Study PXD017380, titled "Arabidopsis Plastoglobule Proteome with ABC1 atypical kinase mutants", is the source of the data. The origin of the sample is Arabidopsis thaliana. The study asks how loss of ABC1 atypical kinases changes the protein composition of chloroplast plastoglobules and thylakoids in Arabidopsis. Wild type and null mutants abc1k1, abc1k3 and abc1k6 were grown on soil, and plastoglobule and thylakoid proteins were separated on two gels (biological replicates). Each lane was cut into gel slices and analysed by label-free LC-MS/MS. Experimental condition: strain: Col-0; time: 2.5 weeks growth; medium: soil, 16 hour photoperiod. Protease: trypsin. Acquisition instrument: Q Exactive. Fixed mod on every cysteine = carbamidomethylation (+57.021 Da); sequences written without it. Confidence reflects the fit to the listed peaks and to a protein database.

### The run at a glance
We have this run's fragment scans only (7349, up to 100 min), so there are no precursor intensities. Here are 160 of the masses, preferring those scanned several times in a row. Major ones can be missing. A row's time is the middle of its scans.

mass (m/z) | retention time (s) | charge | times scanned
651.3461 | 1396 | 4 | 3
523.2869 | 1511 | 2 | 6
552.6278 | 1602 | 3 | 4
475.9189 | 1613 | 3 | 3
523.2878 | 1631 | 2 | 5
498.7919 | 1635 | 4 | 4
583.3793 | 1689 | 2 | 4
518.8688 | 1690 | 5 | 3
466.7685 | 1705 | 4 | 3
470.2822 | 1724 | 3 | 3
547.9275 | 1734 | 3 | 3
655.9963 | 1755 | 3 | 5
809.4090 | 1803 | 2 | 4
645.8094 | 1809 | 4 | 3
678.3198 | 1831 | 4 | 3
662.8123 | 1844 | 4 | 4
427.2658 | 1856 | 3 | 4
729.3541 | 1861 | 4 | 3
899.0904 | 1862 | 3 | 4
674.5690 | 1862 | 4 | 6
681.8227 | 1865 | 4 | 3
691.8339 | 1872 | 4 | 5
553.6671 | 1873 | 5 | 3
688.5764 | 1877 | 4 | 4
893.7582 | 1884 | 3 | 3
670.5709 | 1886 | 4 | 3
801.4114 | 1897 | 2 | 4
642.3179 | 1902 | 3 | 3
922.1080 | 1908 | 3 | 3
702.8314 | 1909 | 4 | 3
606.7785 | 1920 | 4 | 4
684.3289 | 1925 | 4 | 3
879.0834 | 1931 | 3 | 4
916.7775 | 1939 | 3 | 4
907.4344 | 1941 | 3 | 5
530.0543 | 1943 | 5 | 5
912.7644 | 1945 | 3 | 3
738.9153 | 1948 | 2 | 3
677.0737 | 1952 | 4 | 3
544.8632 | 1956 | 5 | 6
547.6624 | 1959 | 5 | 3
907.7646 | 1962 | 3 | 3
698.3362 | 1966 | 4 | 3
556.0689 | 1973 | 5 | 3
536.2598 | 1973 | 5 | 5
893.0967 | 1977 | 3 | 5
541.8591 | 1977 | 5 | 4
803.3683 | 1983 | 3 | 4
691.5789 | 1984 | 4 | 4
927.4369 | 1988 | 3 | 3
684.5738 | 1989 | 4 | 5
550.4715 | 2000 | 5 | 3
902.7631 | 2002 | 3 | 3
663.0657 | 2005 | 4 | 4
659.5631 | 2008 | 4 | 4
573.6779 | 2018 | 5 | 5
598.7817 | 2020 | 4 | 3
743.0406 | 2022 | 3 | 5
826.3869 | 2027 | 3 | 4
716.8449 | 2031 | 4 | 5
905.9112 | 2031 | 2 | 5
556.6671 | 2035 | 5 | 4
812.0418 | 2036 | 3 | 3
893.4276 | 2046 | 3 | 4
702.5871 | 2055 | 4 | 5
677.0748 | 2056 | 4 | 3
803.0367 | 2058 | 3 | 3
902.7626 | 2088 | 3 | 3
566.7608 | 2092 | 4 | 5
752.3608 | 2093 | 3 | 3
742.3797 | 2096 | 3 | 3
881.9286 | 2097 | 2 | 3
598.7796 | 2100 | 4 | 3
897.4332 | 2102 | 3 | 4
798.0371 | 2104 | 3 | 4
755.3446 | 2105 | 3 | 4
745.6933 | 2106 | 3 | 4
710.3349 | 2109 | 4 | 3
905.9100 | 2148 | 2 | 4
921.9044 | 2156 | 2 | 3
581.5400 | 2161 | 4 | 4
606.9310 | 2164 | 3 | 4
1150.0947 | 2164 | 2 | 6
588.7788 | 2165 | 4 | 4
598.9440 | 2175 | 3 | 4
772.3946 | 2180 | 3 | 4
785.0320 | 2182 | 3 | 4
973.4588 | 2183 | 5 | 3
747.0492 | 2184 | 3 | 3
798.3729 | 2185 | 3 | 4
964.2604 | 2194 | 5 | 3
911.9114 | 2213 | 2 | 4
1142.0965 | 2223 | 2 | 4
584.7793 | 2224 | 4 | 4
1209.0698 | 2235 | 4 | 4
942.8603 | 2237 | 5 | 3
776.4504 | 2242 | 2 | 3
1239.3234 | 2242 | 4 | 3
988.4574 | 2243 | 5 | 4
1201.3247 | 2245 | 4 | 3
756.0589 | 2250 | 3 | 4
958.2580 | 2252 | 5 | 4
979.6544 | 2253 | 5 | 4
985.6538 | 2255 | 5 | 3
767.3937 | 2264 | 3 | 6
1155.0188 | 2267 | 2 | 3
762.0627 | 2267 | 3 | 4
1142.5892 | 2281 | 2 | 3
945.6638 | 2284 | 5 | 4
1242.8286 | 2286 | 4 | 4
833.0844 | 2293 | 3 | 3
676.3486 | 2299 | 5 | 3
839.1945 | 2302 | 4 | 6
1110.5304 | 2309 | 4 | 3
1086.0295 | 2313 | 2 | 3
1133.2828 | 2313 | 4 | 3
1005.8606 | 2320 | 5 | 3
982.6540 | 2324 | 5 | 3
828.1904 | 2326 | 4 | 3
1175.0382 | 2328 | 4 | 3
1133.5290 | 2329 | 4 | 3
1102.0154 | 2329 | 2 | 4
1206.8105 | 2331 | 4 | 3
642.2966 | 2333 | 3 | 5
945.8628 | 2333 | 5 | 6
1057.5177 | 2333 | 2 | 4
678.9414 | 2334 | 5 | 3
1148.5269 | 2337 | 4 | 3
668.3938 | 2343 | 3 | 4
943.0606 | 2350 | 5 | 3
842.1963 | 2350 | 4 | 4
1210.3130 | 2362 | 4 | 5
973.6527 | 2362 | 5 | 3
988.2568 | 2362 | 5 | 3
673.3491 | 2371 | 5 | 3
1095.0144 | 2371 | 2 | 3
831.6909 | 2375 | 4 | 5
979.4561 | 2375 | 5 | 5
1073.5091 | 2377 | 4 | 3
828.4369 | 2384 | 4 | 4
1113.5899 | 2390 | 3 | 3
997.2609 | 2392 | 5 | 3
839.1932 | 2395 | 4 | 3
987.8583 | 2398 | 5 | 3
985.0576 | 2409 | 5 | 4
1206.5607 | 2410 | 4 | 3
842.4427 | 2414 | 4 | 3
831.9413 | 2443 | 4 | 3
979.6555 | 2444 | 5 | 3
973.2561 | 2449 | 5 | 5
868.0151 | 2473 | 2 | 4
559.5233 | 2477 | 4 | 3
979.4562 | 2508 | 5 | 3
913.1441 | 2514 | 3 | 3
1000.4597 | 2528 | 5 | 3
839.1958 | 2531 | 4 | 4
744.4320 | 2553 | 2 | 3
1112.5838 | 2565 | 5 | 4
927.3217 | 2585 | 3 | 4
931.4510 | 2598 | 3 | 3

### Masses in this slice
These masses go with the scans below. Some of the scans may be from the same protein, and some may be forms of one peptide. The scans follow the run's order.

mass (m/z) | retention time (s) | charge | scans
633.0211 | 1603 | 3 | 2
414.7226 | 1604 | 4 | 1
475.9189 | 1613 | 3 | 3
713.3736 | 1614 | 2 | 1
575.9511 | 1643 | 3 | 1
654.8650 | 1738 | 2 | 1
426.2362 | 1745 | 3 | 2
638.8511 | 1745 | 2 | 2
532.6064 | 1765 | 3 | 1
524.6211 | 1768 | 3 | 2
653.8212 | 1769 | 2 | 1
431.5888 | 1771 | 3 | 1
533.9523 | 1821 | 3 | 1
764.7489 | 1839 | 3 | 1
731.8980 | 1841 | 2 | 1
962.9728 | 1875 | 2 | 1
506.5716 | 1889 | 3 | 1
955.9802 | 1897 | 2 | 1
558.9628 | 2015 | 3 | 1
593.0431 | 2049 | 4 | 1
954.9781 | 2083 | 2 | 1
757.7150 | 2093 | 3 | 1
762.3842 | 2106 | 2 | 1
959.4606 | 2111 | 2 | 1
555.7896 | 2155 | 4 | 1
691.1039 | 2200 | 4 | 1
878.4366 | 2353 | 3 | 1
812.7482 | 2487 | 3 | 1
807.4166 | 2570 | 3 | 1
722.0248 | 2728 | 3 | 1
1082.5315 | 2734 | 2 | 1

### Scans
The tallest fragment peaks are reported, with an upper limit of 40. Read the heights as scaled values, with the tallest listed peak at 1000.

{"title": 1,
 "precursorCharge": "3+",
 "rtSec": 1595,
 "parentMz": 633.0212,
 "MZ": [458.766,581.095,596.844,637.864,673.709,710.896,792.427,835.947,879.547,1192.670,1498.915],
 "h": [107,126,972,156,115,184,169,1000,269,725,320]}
Match: ILSYLDPSEPKHEKLK (0.90)
Fragment assignments: 596.844: y(10)^2 | 710.896: y(12)^2 | 792.427: y(13)^2 | 835.947: y(14)^2 | 879.547: y(7) | 1192.670: y(10)

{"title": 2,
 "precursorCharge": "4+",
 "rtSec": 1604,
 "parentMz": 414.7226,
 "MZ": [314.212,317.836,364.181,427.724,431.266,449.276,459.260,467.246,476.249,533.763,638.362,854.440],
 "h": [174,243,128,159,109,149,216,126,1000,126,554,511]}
Match: ILSYLDPSEPKHEK (0.90)
Fragment assignments: 314.212: b(3) | 317.836: y(8)^3 | 427.724: y(7)^2 | 459.260: b(4)-18 | 467.246: y(8)-18^2 | 476.249: y(8)^2 | 533.763: y(9)^2 | 638.362: y(5) | 854.440: y(7)

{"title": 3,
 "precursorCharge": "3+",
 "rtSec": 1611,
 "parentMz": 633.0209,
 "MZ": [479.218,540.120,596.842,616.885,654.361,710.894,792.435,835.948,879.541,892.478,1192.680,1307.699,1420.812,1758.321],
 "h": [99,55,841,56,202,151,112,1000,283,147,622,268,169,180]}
The same precursor as scan 1 and at about the same time. Recurring here: scan 1's y(7), y(10), y(10)^2, y(12)^2, y(13)^2 and y(14)^2.
Match: ILSYLDPSEPKHEKLK (0.90)
Fragment assignments: 479.218: int(SYLD) | 596.842: y(10)^2 | 654.361: y(11)^2 | 710.894: y(12)^2 | 792.435: y(13)^2 | 835.948: y(14)^2 | 879.541: y(7) | 892.478: y(15)^2 | 1192.680: y(10) | 1307.699: y(11) | 1420.812: y(12)

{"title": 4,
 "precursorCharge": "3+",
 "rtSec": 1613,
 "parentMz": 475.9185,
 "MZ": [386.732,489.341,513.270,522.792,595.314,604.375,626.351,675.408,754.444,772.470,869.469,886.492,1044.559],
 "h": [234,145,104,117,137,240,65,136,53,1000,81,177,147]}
Match: AFYGTNPADTKLK (0.99)
Fragment assignments: 386.732: y(7)^2 | 489.341: y(4) | 513.270: int(PADTK) | 522.792: y(10)^2 | 595.314: y(11)-18^2 | 604.375: y(5) | 626.351: int(PADTKL) | 675.408: y(6) | 754.444: y(7)-18 | 772.470: y(7) | 869.469: y(8)-17 | 886.492: y(8) | 1044.559: y(10)

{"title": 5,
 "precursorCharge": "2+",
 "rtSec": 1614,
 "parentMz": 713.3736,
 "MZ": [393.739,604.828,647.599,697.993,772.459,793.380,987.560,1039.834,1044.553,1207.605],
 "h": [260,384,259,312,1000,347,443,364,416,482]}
Match: AFYGTNPADTKLK (0.90)
Fragment assignments: 772.459: y(7) | 987.560: y(9) | 1044.553: y(10)

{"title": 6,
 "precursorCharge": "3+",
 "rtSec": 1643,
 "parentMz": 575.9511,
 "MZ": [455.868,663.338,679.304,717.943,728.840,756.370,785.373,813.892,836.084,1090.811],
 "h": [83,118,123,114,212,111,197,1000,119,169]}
Match: VGLVEREDFSSGTSSR (0.90)
Fragment assignments: 679.304: y(12)^2 | 728.840: y(13)^2 | 785.373: y(14)^2 | 813.892: y(15)^2

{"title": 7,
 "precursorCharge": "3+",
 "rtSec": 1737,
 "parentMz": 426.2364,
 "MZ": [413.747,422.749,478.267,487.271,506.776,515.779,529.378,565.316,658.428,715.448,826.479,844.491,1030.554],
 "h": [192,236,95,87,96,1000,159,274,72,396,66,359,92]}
Match: FVGEEGEKLLR (0.99)
Fragment assignments: 413.747: y(7)-18^2 | 422.749: y(7)^2 | 478.267: y(8)-18^2 | 487.271: y(8)^2 | 506.776: y(9)-18^2 | 515.779: y(9)^2 | 529.378: y(4) | 565.316: y(10)^2 | 658.428: y(5) | 715.448: y(6) | 826.479: y(7)-18 | 844.491: y(7) | 1030.554: y(9)

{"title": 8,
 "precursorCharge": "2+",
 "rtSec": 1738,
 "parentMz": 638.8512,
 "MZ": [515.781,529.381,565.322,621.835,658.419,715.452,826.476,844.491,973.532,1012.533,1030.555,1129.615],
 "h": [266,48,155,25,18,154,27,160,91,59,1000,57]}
The same neutral mass as scan 7, in a different charge state and at about the same time. Recurring here: that scan's y(4), y(5), y(6), y(7), y(9), y(9)^2 and y(10)^2.
Match: FVGEEGEKLLR (0.99)
Fragment assignments: 515.781: y(9)^2 | 529.381: y(4) | 565.322: y(10)^2 | 658.419: y(5) | 715.452: y(6) | 826.476: y(7)-18 | 844.491: y(7) | 973.532: y(8) | 1012.533: y(9)-18 | 1030.555: y(9) | 1129.615: y(10)

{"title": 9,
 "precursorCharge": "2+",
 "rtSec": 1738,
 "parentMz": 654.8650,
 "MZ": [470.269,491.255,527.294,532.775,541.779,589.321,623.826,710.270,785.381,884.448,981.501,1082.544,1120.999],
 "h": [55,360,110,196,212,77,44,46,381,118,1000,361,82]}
Match: LLTPVEEGPTPR (0.99)
Fragment assignments: 470.269: y(4) | 491.255: y(9)^2 | 527.294: y(5) | 532.775: y(10)-18^2 | 541.779: y(10)^2 | 589.321: y(11)-18^2 | 785.381: y(7) | 884.448: y(8) | 981.501: y(9) | 1082.544: y(10)

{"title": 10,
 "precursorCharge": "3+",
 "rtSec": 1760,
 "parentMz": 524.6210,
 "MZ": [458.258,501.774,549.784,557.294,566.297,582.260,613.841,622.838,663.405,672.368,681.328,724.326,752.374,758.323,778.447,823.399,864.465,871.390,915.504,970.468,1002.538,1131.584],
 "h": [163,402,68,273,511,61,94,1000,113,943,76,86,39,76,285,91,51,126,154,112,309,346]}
Match: DLVIESHDAAFKVK (0.90)
Fragment assignments: 458.258: y(8)^2 | 501.774: y(9)^2 | 557.294: y(10)-18^2 | 566.297: y(10)^2 | 622.838: y(11)^2 | 672.368: y(12)^2 | 778.447: y(7) | 915.504: y(8) | 1002.538: y(9) | 1131.584: y(10)

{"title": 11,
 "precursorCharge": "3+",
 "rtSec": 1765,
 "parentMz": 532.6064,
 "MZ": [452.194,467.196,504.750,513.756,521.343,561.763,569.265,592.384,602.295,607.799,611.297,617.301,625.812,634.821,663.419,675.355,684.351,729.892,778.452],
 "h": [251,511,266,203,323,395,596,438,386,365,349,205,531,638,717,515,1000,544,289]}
Match: DLVIESHDAAFKVK with an aluminium ion in place of three protons (+23.958 Da) (unlocalised) (0.40)
Fragment assignments: 467.196: b(8)^2 | 521.343: y(4) | 569.265: y(10)-18^2 | 592.384: y(5) | 625.812: y(11)-18^2 | 634.821: y(11)^2 | 663.419: y(6) | 675.355: y(12)-18^2 | 684.351: y(12)^2 | 778.452: y(7)

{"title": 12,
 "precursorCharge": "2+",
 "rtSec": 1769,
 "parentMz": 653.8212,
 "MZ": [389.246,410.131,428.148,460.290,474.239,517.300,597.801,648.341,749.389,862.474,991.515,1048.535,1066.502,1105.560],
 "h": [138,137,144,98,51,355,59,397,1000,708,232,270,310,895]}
Match: SNGGELTMGAIEK (0.99)
Fragment assignments: 517.300: y(5) | 648.341: y(6) | 749.389: y(7) | 862.474: y(8) | 991.515: y(9) | 1048.535: y(10) | 1105.560: y(11)

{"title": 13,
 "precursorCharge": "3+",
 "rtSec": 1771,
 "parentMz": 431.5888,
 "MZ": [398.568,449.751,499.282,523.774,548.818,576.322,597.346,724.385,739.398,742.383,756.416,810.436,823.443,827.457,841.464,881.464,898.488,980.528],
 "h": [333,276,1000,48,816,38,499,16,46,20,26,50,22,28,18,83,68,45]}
Match: VPVVAAYVYRR (0.99)
Fragment assignments: 398.568: y(10)^3 | 449.751: y(7)^2 | 499.282: y(8)^2 | 548.818: y(9)^2 | 576.322: y(4)-17 | 597.346: y(10)^2 | 739.398: y(5)-17 | 756.416: y(5) | 810.436: y(6)-17 | 827.457: y(6) | 881.464: y(7)-17 | 898.488: y(7) | 980.528: y(8)-17

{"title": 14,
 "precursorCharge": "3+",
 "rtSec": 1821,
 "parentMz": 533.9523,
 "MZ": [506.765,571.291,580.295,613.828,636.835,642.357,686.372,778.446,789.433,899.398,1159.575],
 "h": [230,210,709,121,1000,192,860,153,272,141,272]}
Match: DLVIES(+27.99)HDAAFKVK (0.35)
Fragment assignments: 506.765: y(9)-18^2 | 571.291: y(10)-18^2 | 580.295: y(10)^2 | 636.835: y(11)^2 | 686.372: y(12)^2 | 778.446: y(7) | 1159.575: y(10)

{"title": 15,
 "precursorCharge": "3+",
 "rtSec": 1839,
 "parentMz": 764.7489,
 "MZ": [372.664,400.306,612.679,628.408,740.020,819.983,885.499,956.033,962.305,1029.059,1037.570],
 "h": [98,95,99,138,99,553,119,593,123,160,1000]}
Match: AFYGTNPADTKLKADAPGLITK (0.60)
Fragment assignments: 628.408: y(6) | 819.983: y(16)^2 | 885.499: y(9) | 956.033: y(19)^2 | 1029.059: y(20)-17^2 | 1037.570: y(20)^2

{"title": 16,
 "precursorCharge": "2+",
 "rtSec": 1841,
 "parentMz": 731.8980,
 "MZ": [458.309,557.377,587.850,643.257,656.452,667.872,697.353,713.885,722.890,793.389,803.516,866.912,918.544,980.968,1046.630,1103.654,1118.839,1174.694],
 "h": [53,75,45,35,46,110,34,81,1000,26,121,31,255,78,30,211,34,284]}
Match: QCAGKDFVVLVAR (0.99)
Fragment assignments: 458.309: y(4) | 557.377: y(5) | 587.850: y(11)^2 | 643.257: b(6)-17 | 656.452: y(6) | 667.872: y(12)^2 | 722.890: precursor-18^2 | 803.516: y(7) | 918.544: y(8) | 1046.630: y(9) | 1103.654: y(10) | 1174.694: y(11)

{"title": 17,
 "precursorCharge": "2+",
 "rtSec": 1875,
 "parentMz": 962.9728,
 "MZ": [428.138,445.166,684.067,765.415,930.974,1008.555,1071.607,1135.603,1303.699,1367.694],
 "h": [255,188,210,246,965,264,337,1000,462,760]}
Match: SNGGELTMGAIEKM(+15.99)ELTK (0.60)
Fragment assignments: 428.138: b(5)-17 | 445.166: b(5) | 765.415: y(6) | 930.974: precursor-64^2 | 1071.607: y(10)-64 | 1135.603: y(10) | 1303.699: y(12)-64 | 1367.694: y(12)

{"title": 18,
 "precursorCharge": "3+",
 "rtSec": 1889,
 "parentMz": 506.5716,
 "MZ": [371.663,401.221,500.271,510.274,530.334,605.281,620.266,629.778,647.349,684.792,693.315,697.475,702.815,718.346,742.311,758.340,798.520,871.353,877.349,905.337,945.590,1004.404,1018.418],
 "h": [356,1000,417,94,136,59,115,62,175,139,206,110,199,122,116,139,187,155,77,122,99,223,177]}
Match: IFDRADEFVPER, carrying an aluminium ion in place of three protons (+23.958 Da) at an undetermined site (0.40)
Fragment assignments: 371.663: b(6)^2 | 401.221: y(3) | 620.266: y(10)-18^2 | 647.349: y(5) | 702.815: y(11)^2 | 742.311: b(6) | 871.353: b(7) | 1018.418: b(8)

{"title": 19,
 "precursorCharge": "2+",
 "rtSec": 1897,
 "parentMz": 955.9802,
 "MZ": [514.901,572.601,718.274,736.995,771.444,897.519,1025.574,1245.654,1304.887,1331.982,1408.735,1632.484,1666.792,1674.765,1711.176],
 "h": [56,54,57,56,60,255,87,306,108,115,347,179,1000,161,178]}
Match: AGEMLYGYQPLATRDPK at M+1 (0.90)
Fragment assignments: 897.519: y(8) | 1025.574: y(9) | 1245.654: y(11) | 1408.735: y(12) | 1666.792: b(15)

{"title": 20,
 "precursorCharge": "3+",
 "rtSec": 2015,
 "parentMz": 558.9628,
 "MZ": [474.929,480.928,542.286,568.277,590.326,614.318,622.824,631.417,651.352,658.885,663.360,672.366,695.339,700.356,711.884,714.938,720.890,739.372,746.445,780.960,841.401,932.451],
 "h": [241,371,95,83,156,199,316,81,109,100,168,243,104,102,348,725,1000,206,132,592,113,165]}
Match: SFPVLFDVDKVEKK + an aluminium ion in place of three protons (+23.958 Da) (site open) (0.40)
Fragment assignments: 480.928: y(12)^3 | 614.318: y(10)-17^2 | 622.824: y(10)^2 | 631.417: y(5) | 663.360: y(11)-18^2 | 672.366: y(11)^2 | 695.339: int(PVLFD(+23.96)V) | 711.884: y(12)-18^2 | 720.890: y(12)^2 | 746.445: y(6)

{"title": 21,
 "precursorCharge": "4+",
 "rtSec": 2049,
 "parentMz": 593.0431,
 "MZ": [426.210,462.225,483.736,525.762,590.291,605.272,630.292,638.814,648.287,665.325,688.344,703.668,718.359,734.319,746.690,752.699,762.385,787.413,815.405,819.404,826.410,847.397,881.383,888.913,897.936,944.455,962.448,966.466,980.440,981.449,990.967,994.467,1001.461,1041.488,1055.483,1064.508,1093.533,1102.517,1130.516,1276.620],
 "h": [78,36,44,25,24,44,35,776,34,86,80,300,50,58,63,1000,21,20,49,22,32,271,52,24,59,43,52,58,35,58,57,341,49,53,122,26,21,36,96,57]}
Match: IFDRADEFVPERFVGEEGEK (0.99)
Fragment assignments: 426.210: y(11)^3 | 462.225: y(4) | 525.762: y(9)^2 | 590.291: y(10)^2 | 630.292: y(11)-17^2 | 638.814: y(11)^2 | 648.287: y(6) | 665.325: y(17)^3 | 688.344: y(12)^2 | 703.668: y(18)^3 | 718.359: b(6) | 752.699: y(19)^3 | 819.404: a(7) | 826.410: y(14)^2 | 847.397: b(7) | 966.466: a(8) | 994.467: b(8) | 1093.533: b(9) | 1276.620: y(11)

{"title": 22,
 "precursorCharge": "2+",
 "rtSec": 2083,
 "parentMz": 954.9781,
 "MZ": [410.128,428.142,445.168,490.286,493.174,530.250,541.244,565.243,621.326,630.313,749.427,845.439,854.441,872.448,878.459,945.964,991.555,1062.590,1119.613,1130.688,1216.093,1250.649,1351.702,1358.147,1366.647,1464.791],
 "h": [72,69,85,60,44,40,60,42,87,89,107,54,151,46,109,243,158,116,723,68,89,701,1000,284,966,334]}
Compared with scan 12, the neutral mass is about 602.31 Da heavier. Moved by the same mass: that scan's y(5) to 1119.613 (y(10) here), y(6) to 1250.649 (y(11) here), y(7) to 1351.702 (y(12) here), y(8) to 1464.791 (y(13) here).
Match: SNGGELTMGAIEKMELTK (0.99)
Fragment assignments: 428.142: b(5)-17 | 445.168: b(5) | 490.286: y(4) | 621.326: y(5) | 749.427: y(6) | 845.439: y(16)-18^2 | 854.441: y(16)^2 | 878.459: y(7) | 945.964: precursor-18^2 | 991.555: y(8) | 1062.590: y(9) | 1119.613: y(10) | 1250.649: y(11) | 1351.702: y(12) | 1464.791: y(13)

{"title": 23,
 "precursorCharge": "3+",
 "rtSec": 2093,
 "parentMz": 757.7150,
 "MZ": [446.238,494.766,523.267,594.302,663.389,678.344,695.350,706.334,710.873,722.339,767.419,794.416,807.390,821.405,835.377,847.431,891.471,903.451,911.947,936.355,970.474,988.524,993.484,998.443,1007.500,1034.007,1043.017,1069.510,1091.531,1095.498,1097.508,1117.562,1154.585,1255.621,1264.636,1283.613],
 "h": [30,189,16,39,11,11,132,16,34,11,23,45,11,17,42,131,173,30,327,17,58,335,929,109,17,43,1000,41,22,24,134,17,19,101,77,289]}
Match: SVVYECLRFEPPVTAQYGR (0.99)
Fragment assignments: 446.238: y(8)^2 | 494.766: y(9)^2 | 523.267: y(4) | 594.302: y(5) | 695.350: y(6) | 710.873: y(12)^2 | 767.419: y(13)^2 | 794.416: y(7) | 847.431: y(14)^2 | 891.471: y(8) | 911.947: y(15)^2 | 988.524: y(9) | 993.484: y(16)^2 | 1007.500: b(8) | 1034.007: y(17)-18^2 | 1043.017: y(17)^2 | 1117.562: y(10) | 1255.621: a(10) | 1264.636: y(11) | 1283.613: b(10)

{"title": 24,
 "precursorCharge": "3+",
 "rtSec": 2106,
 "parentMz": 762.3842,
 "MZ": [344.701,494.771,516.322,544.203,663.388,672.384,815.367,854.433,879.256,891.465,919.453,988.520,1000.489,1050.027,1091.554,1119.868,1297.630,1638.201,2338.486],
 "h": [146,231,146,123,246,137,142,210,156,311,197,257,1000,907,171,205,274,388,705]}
Match: SVVYECLR(+14.02)FEPPVTAQYGR (0.25) or SVVYECLRFE(+14.02)PPVTAQYGR (0.10)
The site of the modification is ambiguous.
Fragment assignments (best match): 494.771: y(9)^2 | 854.433: y(14)^2 | 891.465: y(8) | 988.520: y(9) | 1000.489: y(16)^2 | 1050.027: y(17)^2 | 1297.630: b(10)

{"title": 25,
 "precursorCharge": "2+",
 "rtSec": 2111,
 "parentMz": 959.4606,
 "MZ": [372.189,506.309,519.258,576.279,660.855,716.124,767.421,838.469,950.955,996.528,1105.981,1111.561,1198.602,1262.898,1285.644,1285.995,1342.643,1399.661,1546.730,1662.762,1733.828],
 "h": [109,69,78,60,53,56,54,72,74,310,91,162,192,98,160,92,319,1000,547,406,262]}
Match: GKADFGGSSDGTAFNFLAR (0.99)
Fragment assignments: 372.189: b(4) | 506.309: y(4) | 519.258: b(5) | 576.279: b(6) | 767.421: y(6) | 950.955: precursor-17^2 | 996.528: y(9) | 1111.561: y(10) | 1342.643: y(13) | 1399.661: y(14) | 1546.730: y(15)

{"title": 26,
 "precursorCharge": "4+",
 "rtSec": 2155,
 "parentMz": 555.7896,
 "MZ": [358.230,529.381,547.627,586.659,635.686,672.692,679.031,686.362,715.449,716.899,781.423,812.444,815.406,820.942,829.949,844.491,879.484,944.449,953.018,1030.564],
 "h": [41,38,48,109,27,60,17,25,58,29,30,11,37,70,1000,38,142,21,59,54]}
Compared with scan 8, the neutral mass is about 943.44 Da heavier. Shared peaks include that scan's y(4), y(6), y(7) and y(9).
Match: ADEFVPERFVGEEGEKLLR (0.99)
Fragment assignments: 358.230: y(6)^2 | 529.381: y(4) | 586.659: y(15)^3 | 635.686: y(16)^3 | 686.362: int(PERFVG) | 715.449: y(6) | 716.899: y(12)^2 | 781.423: y(13)^2 | 820.942: y(14)-18^2 | 829.949: y(14)^2 | 844.491: y(7) | 879.484: y(15)^2 | 944.449: b(8) | 953.018: y(16)^2 | 1030.564: y(9)

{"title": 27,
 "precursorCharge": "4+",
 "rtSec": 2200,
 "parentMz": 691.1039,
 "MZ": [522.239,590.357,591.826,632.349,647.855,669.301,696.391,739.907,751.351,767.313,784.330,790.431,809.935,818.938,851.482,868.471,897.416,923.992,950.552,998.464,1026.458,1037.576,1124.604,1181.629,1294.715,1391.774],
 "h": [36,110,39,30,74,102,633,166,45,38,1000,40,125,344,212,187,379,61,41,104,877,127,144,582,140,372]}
Match: RYDSFDIEVGTSPLGSSVNFSSLRK (0.99)
Fragment assignments: 522.239: b(4) | 590.357: y(5) | 647.855: y(12)^2 | 669.301: b(5) | 696.391: y(13)^2 | 739.907: y(14)^2 | 767.313: b(6)-17 | 784.330: b(6) | 790.431: y(15)^2 | 809.935: y(16)-18^2 | 818.938: y(16)^2 | 851.482: y(7) | 868.471: y(17)^2 | 897.416: b(7) | 923.992: y(18)-18^2 | 950.552: y(8) | 998.464: a(8) | 1026.458: b(8) | 1037.576: y(9) | 1124.604: y(10) | 1181.629: y(11) | 1294.715: y(12) | 1391.774: y(13)

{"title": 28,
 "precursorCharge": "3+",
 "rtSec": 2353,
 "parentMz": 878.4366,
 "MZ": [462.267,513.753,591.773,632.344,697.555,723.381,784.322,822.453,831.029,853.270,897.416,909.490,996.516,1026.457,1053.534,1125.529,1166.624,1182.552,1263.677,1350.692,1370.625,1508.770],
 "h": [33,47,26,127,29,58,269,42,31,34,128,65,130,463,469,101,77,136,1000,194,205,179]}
Against scan 27, this peptide measures about 128.10 Da lighter. Recurring here: that scan's b(6), b(7) and b(8). Moved by the same mass: scan 27's y(5) to 462.267 (y(4) here), y(7) to 723.381 (y(6) here), y(8) to 822.453 (y(7) here), y(9) to 909.490 (y(8) here), y(10) to 996.516 (y(9) here).
Match: RYDSFDIEVGTSPLGSSVNFSSLR (0.99)
Fragment assignments: 462.267: y(4) | 591.773: b(10)^2 | 632.344: y(12)^2 | 723.381: y(6) | 784.322: b(6) | 822.453: y(7) | 897.416: b(7) | 909.490: y(8) | 996.516: y(9) | 1026.457: b(8) | 1053.534: y(10) | 1125.529: b(9) | 1166.624: y(11) | 1182.552: b(10) | 1263.677: y(12) | 1350.692: y(13) | 1370.625: b(12) | 1508.770: y(15)

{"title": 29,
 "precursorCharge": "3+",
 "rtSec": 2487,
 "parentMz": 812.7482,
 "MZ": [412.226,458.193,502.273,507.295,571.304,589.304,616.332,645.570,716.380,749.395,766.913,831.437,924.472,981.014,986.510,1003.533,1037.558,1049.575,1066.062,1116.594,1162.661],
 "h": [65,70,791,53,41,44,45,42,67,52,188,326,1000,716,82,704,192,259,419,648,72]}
Match: GM(+15.99)TGLLWETSLLDPEEGIRFR (0.99)
Fragment assignments: 502.273: y(8)^2 | 589.304: b(6) | 616.332: y(10)^2 | 716.380: y(12)^2 | 766.913: y(13)^2 | 831.437: y(14)^2 | 924.472: y(15)^2 | 981.014: y(16)^2 | 986.510: y(8)-17 | 1003.533: y(8) | 1037.558: y(17)^2 | 1066.062: y(18)^2 | 1116.594: y(19)^2

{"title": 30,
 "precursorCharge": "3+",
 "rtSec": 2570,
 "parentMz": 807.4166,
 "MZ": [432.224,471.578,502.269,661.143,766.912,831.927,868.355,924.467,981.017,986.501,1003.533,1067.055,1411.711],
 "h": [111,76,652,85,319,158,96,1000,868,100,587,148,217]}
Compared with scan 29, the neutral mass is about 15.99 Da lighter. Recurring here: that scan's y(8), y(8)^2, y(13)^2, y(15)^2 and y(16)^2.
Match: GMTGLLWETSLLDPEEGIRFR (0.60)
Fragment assignments: 502.269: y(8)^2 | 766.912: y(13)^2 | 924.467: y(15)^2 | 981.017: y(16)^2 | 986.501: y(8)-17 | 1003.533: y(8)

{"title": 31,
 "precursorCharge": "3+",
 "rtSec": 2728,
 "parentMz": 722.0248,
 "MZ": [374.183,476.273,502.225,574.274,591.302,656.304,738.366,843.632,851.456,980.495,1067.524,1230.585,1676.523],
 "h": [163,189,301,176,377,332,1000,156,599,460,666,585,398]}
Match: IFPEFQATYSELFDSLEK (0.90)
Fragment assignments: 476.273: y(4) | 574.274: y(5)-17 | 591.302: y(5) | 738.366: y(6) | 851.456: y(7) | 980.495: y(8) | 1067.524: y(9) | 1230.585: y(10)

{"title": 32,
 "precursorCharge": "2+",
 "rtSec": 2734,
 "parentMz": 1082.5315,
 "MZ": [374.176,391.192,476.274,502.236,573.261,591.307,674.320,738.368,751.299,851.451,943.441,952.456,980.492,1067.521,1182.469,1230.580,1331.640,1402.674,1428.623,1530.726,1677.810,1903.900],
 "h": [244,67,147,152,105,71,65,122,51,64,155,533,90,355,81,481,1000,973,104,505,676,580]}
The same neutral mass as scan 31, in a different charge state and at about the same time. The peaks in common include that scan's y(4), y(5), y(6), y(7), y(8), y(9) and y(10).
Match: IFPEFQATYSELFDSLEK (0.99)
Fragment assignments: 476.274: y(4) | 591.307: y(5) | 738.368: y(6) | 851.451: y(7) | 943.441: y(16)-18^2 | 952.456: y(16)^2 | 980.492: y(8) | 1067.521: y(9) | 1230.580: y(10) | 1331.640: y(11) | 1402.674: y(12) | 1530.726: y(13) | 1677.810: y(14) | 1903.900: y(16)

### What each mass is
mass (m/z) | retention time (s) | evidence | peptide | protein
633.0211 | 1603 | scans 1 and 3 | ILSYLDPSEPKHEKLK | CYP74A
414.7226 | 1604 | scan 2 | ILSYLDPSEPKHEK | CYP74A
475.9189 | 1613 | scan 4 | AFYGTNPADTKLK | CYP74A
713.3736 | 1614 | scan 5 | AFYGTNPADTKLK | CYP74A
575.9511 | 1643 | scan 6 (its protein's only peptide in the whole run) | VGLVEREDFSSGTSSR | SDP6 (rests on one peptide)
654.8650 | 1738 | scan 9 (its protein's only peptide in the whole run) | LLTPVEEGPTPR | NSP3 (or a close relative) (rests on one peptide)
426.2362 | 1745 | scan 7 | FVGEEGEKLLR | CYP74A
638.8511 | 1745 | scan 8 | FVGEEGEKLLR | CYP74A
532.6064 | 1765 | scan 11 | DLVIESHDAAFKVK plus an aluminium ion in place of three protons (+23.958 Da), site not determined (only a guess) | CYP74A, if the peptide is right
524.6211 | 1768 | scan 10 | DLVIESHDAAFKVK | CYP74A
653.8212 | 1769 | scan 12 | SNGGELTMGAIEK | CYP74A
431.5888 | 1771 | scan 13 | VPVVAAYVYRR | CSY4
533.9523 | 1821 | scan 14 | DLVIES(+27.99)HDAAFKVK (only a guess) | CYP74A, if the peptide is right
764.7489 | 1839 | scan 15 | AFYGTNPADTKLKADAPGLITK (uncertain) | CYP74A, if the peptide is right
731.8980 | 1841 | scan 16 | QCAGKDFVVLVAR | CYP74A
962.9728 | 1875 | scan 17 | SNGGELTMGAIEKM(+15.99)ELTK (uncertain) | CYP74A, if the peptide is right
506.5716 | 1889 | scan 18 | IFDRADEFVPER with an aluminium ion in place of three protons (+23.958 Da) (unlocalised) (only a guess) | CYP74A, if the peptide is right
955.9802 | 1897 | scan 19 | AGEMLYGYQPLATRDPK at M+1 | CYP74A
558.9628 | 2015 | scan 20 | SFPVLFDVDKVEKK with an aluminium ion in place of three protons (+23.958 Da) (unlocalised) (only a guess) | CYP74A, if the peptide is right
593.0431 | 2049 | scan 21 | IFDRADEFVPERFVGEEGEK | CYP74A
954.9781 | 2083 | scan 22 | SNGGELTMGAIEKMELTK | CYP74A
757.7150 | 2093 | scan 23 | SVVYECLRFEPPVTAQYGR | CYP74A
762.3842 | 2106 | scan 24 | SVVYECLR(+14.02)FEPPVTAQYGR (only a guess) | CYP74A, if the peptide is right
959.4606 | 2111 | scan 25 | GKADFGGSSDGTAFNFLAR | CYP74A
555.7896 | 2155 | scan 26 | ADEFVPERFVGEEGEKLLR | CYP74A
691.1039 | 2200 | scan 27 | RYDSFDIEVGTSPLGSSVNFSSLRK | CYP74A
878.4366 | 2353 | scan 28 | RYDSFDIEVGTSPLGSSVNFSSLR | CYP74A
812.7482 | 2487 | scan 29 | GM(+15.99)TGLLWETSLLDPEEGIRFR | CSY4
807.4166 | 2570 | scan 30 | GMTGLLWETSLLDPEEGIRFR (uncertain) | CSY4, if the peptide is right
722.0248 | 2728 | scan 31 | IFPEFQATYSELFDSLEK | CYP74A
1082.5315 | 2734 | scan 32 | IFPEFQATYSELFDSLEK | CYP74A

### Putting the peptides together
- Scans 1, 2, 3, 4, 5, 7, 8, 10, 12, 16, 19, 21, 22, 23, 25, 26, 27, 28, 31 and 32: 16 peptides of Allene oxide synthase, chloroplastic (CYP74A, Q96242). These scans cover residues 153-168, 182-199, 205-236, 358-394, 398-451, 470-482 and 491-515 of its 518 residues. Scans 11, 14, 15, 17, 18, 20 and 24 may belong here too.
- Scans 13 and 29: 2 peptides of Citrate synthase 4, mitochondrial (CSY4, P20115). These scans cover residues 82-102 and 217-227 of its 474 residues. Scan 30 may belong here too.